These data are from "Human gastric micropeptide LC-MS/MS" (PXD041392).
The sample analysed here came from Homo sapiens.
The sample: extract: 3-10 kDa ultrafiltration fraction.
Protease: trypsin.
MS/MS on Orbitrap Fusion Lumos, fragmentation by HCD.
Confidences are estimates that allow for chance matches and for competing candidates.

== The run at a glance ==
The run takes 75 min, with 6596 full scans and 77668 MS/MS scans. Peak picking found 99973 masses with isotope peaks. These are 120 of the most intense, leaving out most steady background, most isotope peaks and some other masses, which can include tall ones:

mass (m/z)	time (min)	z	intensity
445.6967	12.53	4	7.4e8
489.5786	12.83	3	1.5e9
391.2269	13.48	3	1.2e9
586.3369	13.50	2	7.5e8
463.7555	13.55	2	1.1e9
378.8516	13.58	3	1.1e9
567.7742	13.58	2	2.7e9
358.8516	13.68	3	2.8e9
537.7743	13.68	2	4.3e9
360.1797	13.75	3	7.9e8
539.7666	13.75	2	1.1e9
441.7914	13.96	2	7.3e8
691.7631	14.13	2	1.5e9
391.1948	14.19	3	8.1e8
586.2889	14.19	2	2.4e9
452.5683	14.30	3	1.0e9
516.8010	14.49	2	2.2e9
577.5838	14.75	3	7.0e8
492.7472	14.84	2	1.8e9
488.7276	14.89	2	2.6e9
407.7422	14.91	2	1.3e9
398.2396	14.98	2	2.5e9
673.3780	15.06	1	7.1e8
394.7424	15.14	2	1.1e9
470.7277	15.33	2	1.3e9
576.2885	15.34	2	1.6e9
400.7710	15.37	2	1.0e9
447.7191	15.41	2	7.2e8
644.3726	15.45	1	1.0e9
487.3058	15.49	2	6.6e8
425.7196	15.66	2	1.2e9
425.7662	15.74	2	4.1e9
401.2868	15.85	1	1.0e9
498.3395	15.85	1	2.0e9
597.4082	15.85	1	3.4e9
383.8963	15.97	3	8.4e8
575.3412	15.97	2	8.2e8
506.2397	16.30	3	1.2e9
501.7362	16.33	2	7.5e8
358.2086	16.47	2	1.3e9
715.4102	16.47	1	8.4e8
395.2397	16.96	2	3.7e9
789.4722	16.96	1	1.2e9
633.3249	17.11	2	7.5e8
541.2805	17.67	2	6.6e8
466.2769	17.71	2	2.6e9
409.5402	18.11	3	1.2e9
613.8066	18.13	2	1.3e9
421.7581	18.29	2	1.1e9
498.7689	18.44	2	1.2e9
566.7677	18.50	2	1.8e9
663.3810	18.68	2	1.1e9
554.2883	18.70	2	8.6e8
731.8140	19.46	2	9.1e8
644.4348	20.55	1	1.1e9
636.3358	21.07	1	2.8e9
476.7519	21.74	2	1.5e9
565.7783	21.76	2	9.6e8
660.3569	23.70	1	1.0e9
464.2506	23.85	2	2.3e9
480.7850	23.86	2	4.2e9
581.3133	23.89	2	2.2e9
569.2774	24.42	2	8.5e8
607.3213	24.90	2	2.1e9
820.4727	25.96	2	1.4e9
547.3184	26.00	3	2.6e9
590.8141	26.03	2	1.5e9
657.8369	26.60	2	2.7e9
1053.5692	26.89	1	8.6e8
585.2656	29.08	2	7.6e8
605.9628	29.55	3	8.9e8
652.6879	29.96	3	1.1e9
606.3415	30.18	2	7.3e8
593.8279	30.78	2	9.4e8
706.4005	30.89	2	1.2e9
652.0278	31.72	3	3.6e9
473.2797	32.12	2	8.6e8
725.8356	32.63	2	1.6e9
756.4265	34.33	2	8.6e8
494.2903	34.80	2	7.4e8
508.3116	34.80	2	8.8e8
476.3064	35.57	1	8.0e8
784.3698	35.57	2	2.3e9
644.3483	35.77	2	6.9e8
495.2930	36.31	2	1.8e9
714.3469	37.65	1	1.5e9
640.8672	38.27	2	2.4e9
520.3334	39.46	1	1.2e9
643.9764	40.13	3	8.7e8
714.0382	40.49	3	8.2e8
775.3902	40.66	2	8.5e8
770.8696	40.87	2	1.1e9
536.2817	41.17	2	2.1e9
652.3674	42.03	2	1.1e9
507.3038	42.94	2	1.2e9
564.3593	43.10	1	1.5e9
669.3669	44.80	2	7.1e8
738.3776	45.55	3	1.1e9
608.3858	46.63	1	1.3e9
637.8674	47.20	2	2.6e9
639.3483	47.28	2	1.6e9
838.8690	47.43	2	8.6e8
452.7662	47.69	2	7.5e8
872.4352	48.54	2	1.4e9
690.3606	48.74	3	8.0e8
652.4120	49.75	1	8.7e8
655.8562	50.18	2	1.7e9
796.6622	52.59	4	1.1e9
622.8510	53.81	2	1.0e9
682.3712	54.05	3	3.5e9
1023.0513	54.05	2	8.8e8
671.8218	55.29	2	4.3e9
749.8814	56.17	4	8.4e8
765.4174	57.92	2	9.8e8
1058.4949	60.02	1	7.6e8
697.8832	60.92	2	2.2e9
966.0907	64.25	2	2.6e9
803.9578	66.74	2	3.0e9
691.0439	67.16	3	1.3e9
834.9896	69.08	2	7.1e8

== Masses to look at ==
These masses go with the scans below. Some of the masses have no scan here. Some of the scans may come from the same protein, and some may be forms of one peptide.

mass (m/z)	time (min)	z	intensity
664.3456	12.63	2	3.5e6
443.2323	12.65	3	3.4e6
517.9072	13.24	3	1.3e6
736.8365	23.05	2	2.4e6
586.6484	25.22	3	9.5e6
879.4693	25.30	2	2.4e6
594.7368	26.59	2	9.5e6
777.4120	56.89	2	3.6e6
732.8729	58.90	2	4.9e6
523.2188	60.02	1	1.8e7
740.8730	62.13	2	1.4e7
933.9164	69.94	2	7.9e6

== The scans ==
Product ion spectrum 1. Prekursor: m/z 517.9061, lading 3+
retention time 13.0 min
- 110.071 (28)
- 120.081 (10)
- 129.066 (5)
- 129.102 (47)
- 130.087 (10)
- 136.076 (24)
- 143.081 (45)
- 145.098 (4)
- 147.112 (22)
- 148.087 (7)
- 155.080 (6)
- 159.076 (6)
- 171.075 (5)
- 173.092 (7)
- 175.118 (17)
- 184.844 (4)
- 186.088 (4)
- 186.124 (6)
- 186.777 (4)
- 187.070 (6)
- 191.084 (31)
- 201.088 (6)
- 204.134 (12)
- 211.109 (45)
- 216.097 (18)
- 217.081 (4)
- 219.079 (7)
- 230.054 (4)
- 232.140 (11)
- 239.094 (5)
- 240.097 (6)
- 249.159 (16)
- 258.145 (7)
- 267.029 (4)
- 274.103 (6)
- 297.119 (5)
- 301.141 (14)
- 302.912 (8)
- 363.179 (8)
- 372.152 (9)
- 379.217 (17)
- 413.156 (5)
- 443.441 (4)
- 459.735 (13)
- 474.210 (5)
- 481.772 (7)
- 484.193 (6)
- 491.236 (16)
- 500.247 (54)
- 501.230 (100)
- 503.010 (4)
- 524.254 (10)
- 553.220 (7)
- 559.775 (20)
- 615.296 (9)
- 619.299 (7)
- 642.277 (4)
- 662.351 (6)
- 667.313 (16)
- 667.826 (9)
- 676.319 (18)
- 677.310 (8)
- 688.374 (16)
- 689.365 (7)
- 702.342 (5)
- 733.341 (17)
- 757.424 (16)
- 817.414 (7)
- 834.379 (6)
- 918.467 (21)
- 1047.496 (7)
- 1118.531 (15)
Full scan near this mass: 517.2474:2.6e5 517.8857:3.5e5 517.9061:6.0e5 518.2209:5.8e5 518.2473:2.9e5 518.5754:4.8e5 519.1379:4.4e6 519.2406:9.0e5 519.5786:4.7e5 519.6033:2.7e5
Likeliest peptide: SMSQAETEGAKQER (99%)
Protein: GRIP and coiled-coil domain-containing protein 2 (GCC2, Q8IWJ2)
Peak labels: 175.118 is y1, 191.084 is a2, 219.079 is b2, 459.735 is y8++, 524.254 is y9++, 559.775 is y10++, 615.296 is y11-NH3++, 667.313 is y12++, 688.374 is y6, 817.414 is y7, 918.467 is y8, 1047.496 is y9, 1118.531 is y10

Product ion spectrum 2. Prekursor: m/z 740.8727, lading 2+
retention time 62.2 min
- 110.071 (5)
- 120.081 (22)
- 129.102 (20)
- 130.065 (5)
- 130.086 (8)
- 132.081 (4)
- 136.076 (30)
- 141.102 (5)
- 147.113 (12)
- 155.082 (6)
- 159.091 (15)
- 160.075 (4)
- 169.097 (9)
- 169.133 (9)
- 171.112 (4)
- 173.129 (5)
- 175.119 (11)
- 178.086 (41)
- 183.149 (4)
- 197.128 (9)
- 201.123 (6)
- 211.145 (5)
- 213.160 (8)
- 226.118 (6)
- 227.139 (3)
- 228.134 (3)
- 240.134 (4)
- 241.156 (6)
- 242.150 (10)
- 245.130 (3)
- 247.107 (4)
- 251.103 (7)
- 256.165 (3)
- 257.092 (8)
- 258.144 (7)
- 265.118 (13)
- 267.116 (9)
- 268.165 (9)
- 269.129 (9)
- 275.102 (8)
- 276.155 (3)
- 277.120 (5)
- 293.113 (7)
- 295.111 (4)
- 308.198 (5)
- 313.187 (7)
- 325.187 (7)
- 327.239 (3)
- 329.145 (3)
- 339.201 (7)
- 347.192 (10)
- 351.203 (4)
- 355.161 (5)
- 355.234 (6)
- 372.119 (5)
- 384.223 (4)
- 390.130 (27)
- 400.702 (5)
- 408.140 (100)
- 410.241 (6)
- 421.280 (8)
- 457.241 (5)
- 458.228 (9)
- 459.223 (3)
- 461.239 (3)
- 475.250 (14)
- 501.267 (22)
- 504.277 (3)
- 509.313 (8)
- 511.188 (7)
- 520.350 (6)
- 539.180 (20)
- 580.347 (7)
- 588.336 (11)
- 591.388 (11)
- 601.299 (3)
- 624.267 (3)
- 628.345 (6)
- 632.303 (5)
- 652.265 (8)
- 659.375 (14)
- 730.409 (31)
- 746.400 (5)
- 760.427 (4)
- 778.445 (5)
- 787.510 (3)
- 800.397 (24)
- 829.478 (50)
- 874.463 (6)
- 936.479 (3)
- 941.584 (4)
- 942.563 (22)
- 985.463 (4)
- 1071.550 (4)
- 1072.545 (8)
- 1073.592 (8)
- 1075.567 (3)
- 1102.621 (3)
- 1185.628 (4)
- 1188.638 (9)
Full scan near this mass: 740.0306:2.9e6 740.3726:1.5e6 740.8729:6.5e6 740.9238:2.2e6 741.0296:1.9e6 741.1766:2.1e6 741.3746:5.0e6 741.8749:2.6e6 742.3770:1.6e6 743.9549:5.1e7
Likeliest peptide: [Acetyl]-YSDMIVAAIQAEK (90%)
Protein: Histone H1.0 (H1-0, P07305)
Peak labels: 129.102 is y1-H2O, 130.086 is y1-NH3, 136.076 is imm(Y), 147.113 is y1, 171.112 is internal VA, 178.086 is a1, 213.160 is internal IV, 242.150 is internal IQ, 245.130 is internal MI, 256.165 is internal AAI, 258.144 is y2-H2O, 265.118 is a2, 275.102 is b2-H2O, 276.155 is y2, 293.113 is b2, 313.187 is internal AIQ, 329.145 is internal QAE, 347.192 is y3, 355.234 is internal IVAA, 384.223 is internal AAIQ, 390.130 is b3-H2O, 408.140 is b3, 457.241 is y4-H2O, 458.228 is y4-NH3, 475.250 is y4, 511.188 is a4, 539.180 is b4, 588.336 is y5, 624.267 is a5, 652.265 is b5, 659.375 is y6, 730.409 is y7, 829.478 is y8, 942.563 is y9, 1188.638 is y11

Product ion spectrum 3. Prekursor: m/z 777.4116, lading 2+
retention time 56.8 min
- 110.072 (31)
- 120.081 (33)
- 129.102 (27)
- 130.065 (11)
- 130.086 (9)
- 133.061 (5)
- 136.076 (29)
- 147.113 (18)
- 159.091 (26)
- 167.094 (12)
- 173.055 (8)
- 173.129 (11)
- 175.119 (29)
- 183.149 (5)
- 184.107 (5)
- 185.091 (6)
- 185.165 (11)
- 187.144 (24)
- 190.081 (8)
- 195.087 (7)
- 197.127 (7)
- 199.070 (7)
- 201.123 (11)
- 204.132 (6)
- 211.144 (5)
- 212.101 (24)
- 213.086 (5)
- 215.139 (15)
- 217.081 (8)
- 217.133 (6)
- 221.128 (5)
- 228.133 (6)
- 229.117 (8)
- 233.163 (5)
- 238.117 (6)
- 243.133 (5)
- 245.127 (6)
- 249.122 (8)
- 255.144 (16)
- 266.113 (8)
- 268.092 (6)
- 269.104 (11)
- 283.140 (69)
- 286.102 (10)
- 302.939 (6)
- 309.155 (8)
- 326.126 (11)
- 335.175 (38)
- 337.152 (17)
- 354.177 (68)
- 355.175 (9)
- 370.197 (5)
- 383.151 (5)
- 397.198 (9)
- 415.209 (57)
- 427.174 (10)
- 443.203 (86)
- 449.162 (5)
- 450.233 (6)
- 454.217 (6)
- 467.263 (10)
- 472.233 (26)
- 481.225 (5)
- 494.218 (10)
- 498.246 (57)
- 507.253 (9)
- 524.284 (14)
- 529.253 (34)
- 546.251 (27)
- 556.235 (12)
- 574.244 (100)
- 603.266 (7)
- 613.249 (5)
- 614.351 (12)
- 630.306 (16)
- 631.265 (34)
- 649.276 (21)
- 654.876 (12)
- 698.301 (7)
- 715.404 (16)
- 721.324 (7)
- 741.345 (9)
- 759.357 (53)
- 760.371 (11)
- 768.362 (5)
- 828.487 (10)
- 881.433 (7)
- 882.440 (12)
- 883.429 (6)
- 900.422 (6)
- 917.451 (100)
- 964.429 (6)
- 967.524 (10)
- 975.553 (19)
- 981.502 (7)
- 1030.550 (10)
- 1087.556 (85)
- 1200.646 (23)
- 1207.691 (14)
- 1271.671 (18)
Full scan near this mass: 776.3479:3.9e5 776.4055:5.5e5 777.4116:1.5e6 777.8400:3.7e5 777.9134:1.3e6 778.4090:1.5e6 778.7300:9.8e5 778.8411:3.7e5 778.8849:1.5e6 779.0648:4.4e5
Likeliest peptide: [Delta:H(2)C(2)]-QGAAIGIPYFTAYR (90%)
Protein: Quinone oxidoreductase (CRYZ, Q08257)
Peak labels: 120.081 is imm(F), 136.076 is imm(Y), 175.119 is y1, 184.107 is a2, 212.101 is b2, 255.144 is a3, 266.113 is b3-NH3, 283.140 is b3, 337.152 is b4-NH3, 354.177 is b4, 450.233 is b5-NH3, 467.263 is b5, 507.253 is b6-NH3, 524.284 is b6, 900.422 is y7-NH3, 917.451 is y7, 1030.550 is y8, 1087.556 is y9, 1200.646 is y10, 1271.671 is y11

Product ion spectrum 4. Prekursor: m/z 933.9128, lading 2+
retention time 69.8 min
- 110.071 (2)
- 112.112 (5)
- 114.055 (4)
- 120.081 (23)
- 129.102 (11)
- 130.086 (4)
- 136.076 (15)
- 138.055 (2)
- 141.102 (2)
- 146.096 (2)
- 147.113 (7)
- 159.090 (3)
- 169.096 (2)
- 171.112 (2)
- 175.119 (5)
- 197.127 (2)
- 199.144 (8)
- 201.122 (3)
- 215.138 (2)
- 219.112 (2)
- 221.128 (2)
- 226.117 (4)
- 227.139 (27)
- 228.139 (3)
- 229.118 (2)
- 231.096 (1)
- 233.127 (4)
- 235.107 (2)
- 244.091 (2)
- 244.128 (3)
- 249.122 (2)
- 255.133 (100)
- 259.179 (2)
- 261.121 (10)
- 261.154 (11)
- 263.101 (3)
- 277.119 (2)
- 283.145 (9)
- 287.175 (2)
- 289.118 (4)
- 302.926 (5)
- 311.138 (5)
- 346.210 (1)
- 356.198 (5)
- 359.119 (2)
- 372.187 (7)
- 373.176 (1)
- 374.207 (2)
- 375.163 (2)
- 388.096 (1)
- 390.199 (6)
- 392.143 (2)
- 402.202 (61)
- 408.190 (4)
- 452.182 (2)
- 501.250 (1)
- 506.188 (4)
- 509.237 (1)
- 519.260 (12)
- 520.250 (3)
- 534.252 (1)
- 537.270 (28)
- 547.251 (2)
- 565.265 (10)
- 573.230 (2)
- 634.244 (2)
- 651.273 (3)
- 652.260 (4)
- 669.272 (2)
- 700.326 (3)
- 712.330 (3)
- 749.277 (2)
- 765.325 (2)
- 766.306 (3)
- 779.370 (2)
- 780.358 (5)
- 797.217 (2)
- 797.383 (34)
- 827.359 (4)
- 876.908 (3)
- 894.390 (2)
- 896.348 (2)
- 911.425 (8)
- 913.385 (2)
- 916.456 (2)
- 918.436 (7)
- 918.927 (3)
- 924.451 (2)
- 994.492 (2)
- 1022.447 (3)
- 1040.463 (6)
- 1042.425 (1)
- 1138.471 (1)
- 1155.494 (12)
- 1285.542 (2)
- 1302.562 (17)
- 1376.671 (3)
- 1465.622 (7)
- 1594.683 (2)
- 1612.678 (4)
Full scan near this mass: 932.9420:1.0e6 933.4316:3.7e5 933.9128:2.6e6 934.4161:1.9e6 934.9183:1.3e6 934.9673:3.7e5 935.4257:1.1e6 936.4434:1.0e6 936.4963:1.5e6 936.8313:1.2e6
Likeliest peptide: [Delta:H(2)C(2)]-IDFYFDENPYFENK (85%)
Protein: Protein SET (SET, Q01105) (or a close relative)
Peak labels: 112.112 is a1, 120.081 is imm(F), 129.102 is y1-H2O, 130.086 is y1-NH3, 136.076 is imm(Y), 147.113 is y1, 227.139 is a2, 233.127 is internal PY-CO, 235.107 is internal DF-CO, 244.091 is internal EN, 244.128 is y2-NH3, 249.122 is internal FE-CO, 255.133 is b2, 261.121 is internal PY, 261.154 is y2, 263.101 is internal DF, 277.119 is internal FE, 283.145 is internal FY-CO, 311.138 is internal FY, 359.119 is internal DEN, 372.187 is y3-H2O, 373.176 is y3-NH3, 374.207 is a3, 375.163 is internal NPY, 390.199 is y3, 392.143 is internal FDE, 402.202 is b3, 408.190 is internal PYF, 506.188 is internal FDEN, 519.260 is y4-H2O, 537.270 is y4, 547.251 is b4-H2O, 565.265 is b4, 573.230 is internal DFYF, 651.273 is internal PYFEN, 700.326 is y5, 712.330 is b5, 779.370 is y6-H2O, 780.358 is y6-NH3, 797.383 is y6, 827.359 is b6, 894.390 is y7-NH3, 911.425 is y7, 1022.447 is y8-H2O, 1040.463 is y8, 1138.471 is y9-NH3, 1155.494 is y9, 1285.542 is y10-NH3, 1302.562 is y10, 1465.622 is y11, 1594.683 is y12-H2O, 1612.678 is y12

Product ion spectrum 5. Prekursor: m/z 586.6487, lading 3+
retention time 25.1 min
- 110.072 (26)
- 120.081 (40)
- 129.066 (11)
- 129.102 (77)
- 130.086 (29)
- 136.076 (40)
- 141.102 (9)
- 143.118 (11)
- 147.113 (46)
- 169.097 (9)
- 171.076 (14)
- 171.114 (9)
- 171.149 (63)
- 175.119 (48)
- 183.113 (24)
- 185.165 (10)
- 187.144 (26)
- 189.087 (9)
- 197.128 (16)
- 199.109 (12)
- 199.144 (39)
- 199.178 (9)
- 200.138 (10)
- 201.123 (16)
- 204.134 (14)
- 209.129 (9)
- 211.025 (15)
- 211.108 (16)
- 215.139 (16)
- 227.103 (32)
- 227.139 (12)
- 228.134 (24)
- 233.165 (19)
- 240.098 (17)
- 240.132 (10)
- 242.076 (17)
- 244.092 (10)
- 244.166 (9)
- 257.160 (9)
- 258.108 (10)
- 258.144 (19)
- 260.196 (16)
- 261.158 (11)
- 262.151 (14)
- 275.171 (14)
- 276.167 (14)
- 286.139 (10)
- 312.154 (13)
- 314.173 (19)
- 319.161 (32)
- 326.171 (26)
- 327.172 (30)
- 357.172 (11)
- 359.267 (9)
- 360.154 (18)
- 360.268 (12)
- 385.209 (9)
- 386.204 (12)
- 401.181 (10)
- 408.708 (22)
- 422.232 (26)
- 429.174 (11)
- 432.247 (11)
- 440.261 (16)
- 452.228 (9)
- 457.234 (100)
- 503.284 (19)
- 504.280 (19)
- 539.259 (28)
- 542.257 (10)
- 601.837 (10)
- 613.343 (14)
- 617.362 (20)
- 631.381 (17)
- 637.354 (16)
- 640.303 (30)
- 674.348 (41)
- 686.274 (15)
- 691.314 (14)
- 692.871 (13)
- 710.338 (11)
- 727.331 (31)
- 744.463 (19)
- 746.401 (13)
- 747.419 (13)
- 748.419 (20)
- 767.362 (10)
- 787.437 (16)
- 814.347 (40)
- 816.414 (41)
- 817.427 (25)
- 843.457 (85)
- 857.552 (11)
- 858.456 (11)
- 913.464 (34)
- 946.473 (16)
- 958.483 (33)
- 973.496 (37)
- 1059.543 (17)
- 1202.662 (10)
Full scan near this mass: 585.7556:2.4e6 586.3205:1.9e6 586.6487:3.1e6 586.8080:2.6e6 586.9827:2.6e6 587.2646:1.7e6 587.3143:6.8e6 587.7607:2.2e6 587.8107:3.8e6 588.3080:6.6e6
Likeliest peptide: LNEQASEEILKVEQK (90%)
Protein: Protein SET (SET, Q01105)
Peak labels: 129.102 is y1-H2O, 130.086 is y1-NH3, 147.113 is y1, 200.138 is a2, 211.108 is b2-NH3, 228.134 is b2, 257.160 is y2-H2O, 258.144 is y2-NH3, 275.171 is y2, 357.172 is b3, 386.204 is y3-H2O, 503.284 is y4, 601.837 is y10++, 631.381 is y5, 637.354 is y11++, 692.871 is y12-NH3++, 744.463 is y6, 857.552 is y7, 1202.662 is y10
Further peaks fit a co-eluting peptide: VVDALGNAIDGK, charge 2, m/z 586.32; its peaks: 199.144 is b2, 204.134 is y2, 314.173 is b3, 319.161 is y3, 385.209 is b4, 432.247 is y4, 674.348 is y7, 973.496 is y10

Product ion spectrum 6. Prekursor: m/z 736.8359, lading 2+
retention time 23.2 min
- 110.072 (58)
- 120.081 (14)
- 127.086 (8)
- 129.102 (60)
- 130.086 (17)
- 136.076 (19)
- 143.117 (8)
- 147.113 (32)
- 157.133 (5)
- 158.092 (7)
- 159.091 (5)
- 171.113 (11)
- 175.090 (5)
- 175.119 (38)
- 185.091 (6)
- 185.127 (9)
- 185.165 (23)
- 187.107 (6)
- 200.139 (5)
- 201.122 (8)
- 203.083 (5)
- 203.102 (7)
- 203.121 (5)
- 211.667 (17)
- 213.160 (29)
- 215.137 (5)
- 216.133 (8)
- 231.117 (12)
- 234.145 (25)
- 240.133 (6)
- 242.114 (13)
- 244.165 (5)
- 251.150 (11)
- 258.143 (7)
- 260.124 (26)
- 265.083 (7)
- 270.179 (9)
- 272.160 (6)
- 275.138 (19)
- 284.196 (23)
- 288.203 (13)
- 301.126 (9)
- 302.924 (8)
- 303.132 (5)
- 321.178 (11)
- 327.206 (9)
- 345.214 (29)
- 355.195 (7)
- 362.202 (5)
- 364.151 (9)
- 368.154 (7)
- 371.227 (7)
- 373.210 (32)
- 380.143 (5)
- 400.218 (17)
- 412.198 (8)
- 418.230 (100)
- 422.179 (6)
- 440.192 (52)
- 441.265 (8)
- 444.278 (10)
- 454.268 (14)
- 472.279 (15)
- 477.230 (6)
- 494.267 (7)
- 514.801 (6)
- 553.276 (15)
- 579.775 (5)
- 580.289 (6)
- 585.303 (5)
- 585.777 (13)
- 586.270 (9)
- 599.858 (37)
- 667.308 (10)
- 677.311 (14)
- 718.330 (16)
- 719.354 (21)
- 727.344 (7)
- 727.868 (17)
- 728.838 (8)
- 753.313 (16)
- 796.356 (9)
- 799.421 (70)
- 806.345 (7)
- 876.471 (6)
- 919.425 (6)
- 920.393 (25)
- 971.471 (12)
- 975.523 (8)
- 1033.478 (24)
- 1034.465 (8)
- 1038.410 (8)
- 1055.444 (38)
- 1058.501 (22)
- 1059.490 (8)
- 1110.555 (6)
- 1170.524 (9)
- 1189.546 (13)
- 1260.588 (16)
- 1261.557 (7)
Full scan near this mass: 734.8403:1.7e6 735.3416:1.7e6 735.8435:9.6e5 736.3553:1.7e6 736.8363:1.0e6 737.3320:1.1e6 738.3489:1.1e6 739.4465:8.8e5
Likeliest peptide: [Delta:H(2)C(2)]-EFHLNESGDPSSK (85%)
Protein: Protein SET (SET, Q01105) (or a close relative)
Peak labels: 110.072 is imm(H), 120.081 is imm(F), 129.102 is y1-H2O, 130.086 is y1-NH3, 147.113 is y1, 216.133 is y2-H2O, 234.145 is y2, 275.138 is a2, 303.132 is b2, 321.178 is y3, 400.218 is y4-H2O, 412.198 is a3, 418.230 is y4, 422.179 is b3-H2O, 440.192 is b3, 553.276 is b4, 585.777 is y11++, 667.308 is b5, 677.311 is y7, 796.356 is b6, 806.345 is y8, 920.393 is y9, 1033.478 is y10, 1038.410 is b9-NH3, 1055.444 is b9, 1170.524 is y11

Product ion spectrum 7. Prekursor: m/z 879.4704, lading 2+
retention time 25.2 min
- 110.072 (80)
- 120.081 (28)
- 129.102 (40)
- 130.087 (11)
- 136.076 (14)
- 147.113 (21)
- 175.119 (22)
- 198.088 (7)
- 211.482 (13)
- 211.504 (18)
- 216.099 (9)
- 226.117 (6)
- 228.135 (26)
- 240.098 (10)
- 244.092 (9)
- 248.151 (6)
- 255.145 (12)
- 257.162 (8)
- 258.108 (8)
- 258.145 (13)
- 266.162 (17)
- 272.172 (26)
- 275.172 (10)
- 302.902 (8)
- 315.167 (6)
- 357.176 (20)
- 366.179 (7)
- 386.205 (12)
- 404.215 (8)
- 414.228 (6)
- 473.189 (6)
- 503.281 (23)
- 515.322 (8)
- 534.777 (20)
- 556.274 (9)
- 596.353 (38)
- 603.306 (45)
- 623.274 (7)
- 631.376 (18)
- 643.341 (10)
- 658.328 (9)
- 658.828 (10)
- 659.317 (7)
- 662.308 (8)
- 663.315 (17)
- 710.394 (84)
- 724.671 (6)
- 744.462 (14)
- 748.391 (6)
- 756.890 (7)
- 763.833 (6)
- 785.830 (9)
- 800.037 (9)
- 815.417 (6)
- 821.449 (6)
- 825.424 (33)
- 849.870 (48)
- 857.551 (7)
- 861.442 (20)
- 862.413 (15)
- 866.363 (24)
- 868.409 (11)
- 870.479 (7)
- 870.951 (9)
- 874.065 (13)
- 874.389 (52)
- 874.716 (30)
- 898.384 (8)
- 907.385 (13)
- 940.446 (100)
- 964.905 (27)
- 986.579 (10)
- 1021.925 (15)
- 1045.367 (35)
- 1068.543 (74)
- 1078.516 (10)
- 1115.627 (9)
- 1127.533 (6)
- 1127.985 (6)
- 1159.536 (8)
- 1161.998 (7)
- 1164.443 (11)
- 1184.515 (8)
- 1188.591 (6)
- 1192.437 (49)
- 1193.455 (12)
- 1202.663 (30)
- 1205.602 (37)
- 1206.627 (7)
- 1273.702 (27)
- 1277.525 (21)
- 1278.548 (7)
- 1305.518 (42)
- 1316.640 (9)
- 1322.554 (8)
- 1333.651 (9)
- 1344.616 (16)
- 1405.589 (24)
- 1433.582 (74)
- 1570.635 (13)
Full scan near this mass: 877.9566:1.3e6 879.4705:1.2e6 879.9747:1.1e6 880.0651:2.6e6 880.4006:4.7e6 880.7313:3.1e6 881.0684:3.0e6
The same neutral mass as scan 5, at another charge and at about the same time. Shared peaks include that scan's b3, y1, y2, y4, y5, y6, y7 and y10.
Likeliest peptide: LNEQASEEILKVEQK (99%)
Protein: Protein SET (SET, Q01105)
Peak labels: 129.102 is y1-H2O, 130.087 is y1-NH3, 147.113 is y1, 228.135 is b2, 257.162 is y2-H2O, 258.145 is y2-NH3, 275.172 is y2, 357.176 is b3, 386.205 is y3-H2O, 404.215 is y3, 503.281 is y4, 556.274 is b5, 631.376 is y5, 744.462 is y6, 756.890 is y13-H2O++, 857.551 is y7, 870.951 is p-NH3++, 986.579 is y8, 1115.627 is y9, 1202.663 is y10, 1273.702 is y11

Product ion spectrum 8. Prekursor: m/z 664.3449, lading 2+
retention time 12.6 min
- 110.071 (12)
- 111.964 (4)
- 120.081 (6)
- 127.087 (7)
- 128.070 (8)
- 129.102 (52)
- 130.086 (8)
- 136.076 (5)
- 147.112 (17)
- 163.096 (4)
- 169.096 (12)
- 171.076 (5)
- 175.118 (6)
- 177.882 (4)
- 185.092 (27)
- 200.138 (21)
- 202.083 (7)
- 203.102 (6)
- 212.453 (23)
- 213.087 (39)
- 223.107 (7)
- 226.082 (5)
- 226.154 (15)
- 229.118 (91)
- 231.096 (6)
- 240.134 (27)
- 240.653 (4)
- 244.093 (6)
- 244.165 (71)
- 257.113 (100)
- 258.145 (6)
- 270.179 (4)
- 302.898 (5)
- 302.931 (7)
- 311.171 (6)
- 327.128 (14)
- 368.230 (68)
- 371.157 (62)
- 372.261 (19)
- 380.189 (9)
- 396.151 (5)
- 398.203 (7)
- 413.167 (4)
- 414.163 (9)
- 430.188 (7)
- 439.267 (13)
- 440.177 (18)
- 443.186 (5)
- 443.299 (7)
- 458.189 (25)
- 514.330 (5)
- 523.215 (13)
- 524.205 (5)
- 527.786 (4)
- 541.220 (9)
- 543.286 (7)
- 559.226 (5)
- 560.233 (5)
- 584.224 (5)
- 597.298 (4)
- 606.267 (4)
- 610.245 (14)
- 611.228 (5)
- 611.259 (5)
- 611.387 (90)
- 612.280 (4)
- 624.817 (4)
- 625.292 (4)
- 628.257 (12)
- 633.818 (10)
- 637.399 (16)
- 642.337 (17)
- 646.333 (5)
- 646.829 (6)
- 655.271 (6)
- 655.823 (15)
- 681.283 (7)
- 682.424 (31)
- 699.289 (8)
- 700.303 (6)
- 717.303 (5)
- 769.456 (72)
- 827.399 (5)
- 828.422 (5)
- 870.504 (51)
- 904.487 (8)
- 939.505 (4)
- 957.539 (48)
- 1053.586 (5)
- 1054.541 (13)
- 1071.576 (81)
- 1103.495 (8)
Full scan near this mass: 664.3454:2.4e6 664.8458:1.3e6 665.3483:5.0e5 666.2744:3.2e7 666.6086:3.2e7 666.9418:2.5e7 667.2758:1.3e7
Likeliest peptide: [Delta:H(2)C(2)]-TENSTSAPAAKPK (85%)
Protein: Histone H1.0 (H1-0, P07305)
Peak labels: 128.070 is b1, 129.102 is y1-H2O, 130.086 is y1-NH3, 147.112 is y1, 169.096 is internal AP, 200.138 is internal AK, 202.083 is internal NS, 226.082 is internal EN-H2O, 226.154 is y2-H2O, 229.118 is a2, 240.134 is internal APA, 244.093 is internal EN, 244.165 is y2, 257.113 is b2, 311.171 is internal APAA, 368.230 is internal PAAK, 371.157 is b3, 372.261 is y3, 440.177 is b4-H2O, 443.299 is y4, 458.189 is b4, 514.330 is y5, 527.786 is y11-NH3++, 541.220 is b5-H2O, 611.387 is y6, 628.257 is b6-H2O, 655.823 is p-NH3++, 682.424 is y7, 699.289 is b7-H2O, 717.303 is b7, 769.456 is y8, 870.504 is y9, 957.539 is y10, 1054.541 is y11-NH3, 1071.576 is y11

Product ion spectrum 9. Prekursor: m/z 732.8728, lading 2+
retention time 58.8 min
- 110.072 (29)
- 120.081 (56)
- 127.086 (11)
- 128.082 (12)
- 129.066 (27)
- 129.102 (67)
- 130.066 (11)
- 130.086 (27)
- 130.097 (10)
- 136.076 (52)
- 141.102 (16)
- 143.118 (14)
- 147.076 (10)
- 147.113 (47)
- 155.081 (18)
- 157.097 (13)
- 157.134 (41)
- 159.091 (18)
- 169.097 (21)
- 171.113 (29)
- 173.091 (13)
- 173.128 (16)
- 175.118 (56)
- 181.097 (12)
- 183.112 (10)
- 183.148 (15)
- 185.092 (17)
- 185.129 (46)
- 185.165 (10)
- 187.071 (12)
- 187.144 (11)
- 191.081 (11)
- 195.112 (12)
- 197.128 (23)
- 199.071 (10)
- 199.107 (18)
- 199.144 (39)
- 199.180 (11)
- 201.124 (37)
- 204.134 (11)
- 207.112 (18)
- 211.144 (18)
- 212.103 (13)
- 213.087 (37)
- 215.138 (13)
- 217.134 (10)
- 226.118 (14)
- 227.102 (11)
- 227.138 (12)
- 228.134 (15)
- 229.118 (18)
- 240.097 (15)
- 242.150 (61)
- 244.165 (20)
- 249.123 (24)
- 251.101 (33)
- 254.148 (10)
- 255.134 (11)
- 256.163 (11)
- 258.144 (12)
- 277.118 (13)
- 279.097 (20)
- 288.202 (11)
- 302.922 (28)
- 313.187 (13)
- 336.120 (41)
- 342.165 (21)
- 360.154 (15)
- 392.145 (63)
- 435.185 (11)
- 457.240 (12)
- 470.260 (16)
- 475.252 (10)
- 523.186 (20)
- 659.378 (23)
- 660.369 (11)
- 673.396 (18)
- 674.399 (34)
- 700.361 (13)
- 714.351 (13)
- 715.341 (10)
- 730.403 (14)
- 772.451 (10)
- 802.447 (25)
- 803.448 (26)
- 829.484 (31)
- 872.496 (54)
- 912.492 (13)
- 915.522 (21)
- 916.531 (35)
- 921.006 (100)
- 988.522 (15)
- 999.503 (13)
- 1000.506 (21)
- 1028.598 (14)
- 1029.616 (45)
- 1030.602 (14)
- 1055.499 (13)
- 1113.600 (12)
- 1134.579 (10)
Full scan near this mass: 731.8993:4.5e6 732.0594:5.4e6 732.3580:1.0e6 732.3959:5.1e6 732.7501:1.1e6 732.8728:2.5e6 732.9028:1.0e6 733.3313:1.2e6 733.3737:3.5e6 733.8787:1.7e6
Compared with scan 2, the neutral mass is about 16.00 Da lighter. Shared peaks include scan 2's y1, y4, y6, y7 and y8. Shifted by that mass: scan 2's b2 to 277.118, b3 to 392.145, b4 to 523.186.
Likeliest peptide: [Delta:H(2)C(2)]-YSDMIVAAIQAEK (85%)
Protein: Histone H1.0 (H1-0, P07305)
Peak labels: 129.102 is y1-H2O, 130.086 is y1-NH3, 136.076 is imm(Y), 147.113 is y1, 249.123 is a2, 258.144 is y2-H2O, 277.118 is b2, 392.145 is b3, 457.240 is y4-H2O, 475.252 is y4, 523.186 is b4, 659.378 is y6, 730.403 is y7, 829.484 is y8

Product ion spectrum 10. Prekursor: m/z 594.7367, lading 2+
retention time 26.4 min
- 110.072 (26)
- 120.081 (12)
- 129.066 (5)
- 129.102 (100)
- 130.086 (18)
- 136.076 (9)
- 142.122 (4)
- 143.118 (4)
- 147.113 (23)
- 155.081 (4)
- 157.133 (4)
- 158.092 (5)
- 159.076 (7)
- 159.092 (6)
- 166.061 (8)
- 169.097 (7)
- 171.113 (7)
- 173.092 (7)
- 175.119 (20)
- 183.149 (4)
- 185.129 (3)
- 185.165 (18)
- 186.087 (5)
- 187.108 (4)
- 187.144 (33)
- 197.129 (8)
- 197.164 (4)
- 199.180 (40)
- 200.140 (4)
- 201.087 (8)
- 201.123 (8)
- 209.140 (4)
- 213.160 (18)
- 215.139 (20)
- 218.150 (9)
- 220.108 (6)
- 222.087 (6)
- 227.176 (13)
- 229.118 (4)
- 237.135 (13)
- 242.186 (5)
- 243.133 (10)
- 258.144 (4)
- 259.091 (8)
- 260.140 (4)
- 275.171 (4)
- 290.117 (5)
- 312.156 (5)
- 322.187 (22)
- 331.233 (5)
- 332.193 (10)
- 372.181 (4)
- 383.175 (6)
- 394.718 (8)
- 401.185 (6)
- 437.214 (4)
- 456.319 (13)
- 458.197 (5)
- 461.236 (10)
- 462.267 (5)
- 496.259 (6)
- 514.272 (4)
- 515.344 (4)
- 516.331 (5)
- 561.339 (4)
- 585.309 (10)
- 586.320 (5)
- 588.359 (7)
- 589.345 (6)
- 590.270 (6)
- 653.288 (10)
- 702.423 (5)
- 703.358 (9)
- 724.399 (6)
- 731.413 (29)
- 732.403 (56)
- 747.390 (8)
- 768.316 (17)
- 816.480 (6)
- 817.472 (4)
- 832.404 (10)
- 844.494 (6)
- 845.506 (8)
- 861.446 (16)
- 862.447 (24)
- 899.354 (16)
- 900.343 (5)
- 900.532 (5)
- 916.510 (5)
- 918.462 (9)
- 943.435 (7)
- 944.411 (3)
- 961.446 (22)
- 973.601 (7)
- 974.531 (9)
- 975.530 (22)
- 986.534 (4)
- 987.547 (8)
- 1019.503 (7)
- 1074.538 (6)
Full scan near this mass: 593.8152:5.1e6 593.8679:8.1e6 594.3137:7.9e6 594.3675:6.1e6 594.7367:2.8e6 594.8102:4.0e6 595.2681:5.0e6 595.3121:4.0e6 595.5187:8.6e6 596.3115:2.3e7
Likeliest peptide: TGMMDTDDFR (90%)
Protein: Isoform 2 of Alpha-actinin-1 (ACTN1, P12814-2) (or a close relative)
Peak labels: 120.081 is imm(F), 158.092 is y1-NH3, 159.076 is b2, 175.119 is y1, 290.117 is b3, 322.187 is y2, 437.214 is y3, 653.288 is y5, 768.316 is y6, 899.354 is y7

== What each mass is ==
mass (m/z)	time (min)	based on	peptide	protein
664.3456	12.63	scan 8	[Delta:H(2)C(2)]-TENSTSAPAAKPK	H1-0
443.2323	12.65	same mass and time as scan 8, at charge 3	[Delta:H(2)C(2)]-TENSTSAPAAKPK	H1-0
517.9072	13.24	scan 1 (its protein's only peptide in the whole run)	SMSQAETEGAKQER	GCC2 (rests on one peptide)
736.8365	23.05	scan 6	[Delta:H(2)C(2)]-EFHLNESGDPSSK	SET (or a close relative)
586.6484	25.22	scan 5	LNEQASEEILKVEQK	SET
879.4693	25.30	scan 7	LNEQASEEILKVEQK	SET
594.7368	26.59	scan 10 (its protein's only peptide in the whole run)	TGMMDTDDFR	ACTN1 (or a close relative) (rests on one peptide)
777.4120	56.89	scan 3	[Delta:H(2)C(2)]-QGAAIGIPYFTAYR	CRYZ
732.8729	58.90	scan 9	[Delta:H(2)C(2)]-YSDMIVAAIQAEK	H1-0
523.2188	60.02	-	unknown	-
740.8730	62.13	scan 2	[Acetyl]-YSDMIVAAIQAEK	H1-0
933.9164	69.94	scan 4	[Delta:H(2)C(2)]-IDFYFDENPYFENK	SET (or a close relative)

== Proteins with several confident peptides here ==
- Scans 2, 8 and 9: 2 peptides of Histone H1.0 (H1-0, P07305). These scans cover residues 2-14 and 28-40 of its 194 residues.
- Scans 4, 5, 6 and 7: 3 peptides of Protein SET (SET, Q01105). These scans cover residues 58-72, 137-150 and 155-167 of its 290 residues. 2 of the peptides could also come from a close relative.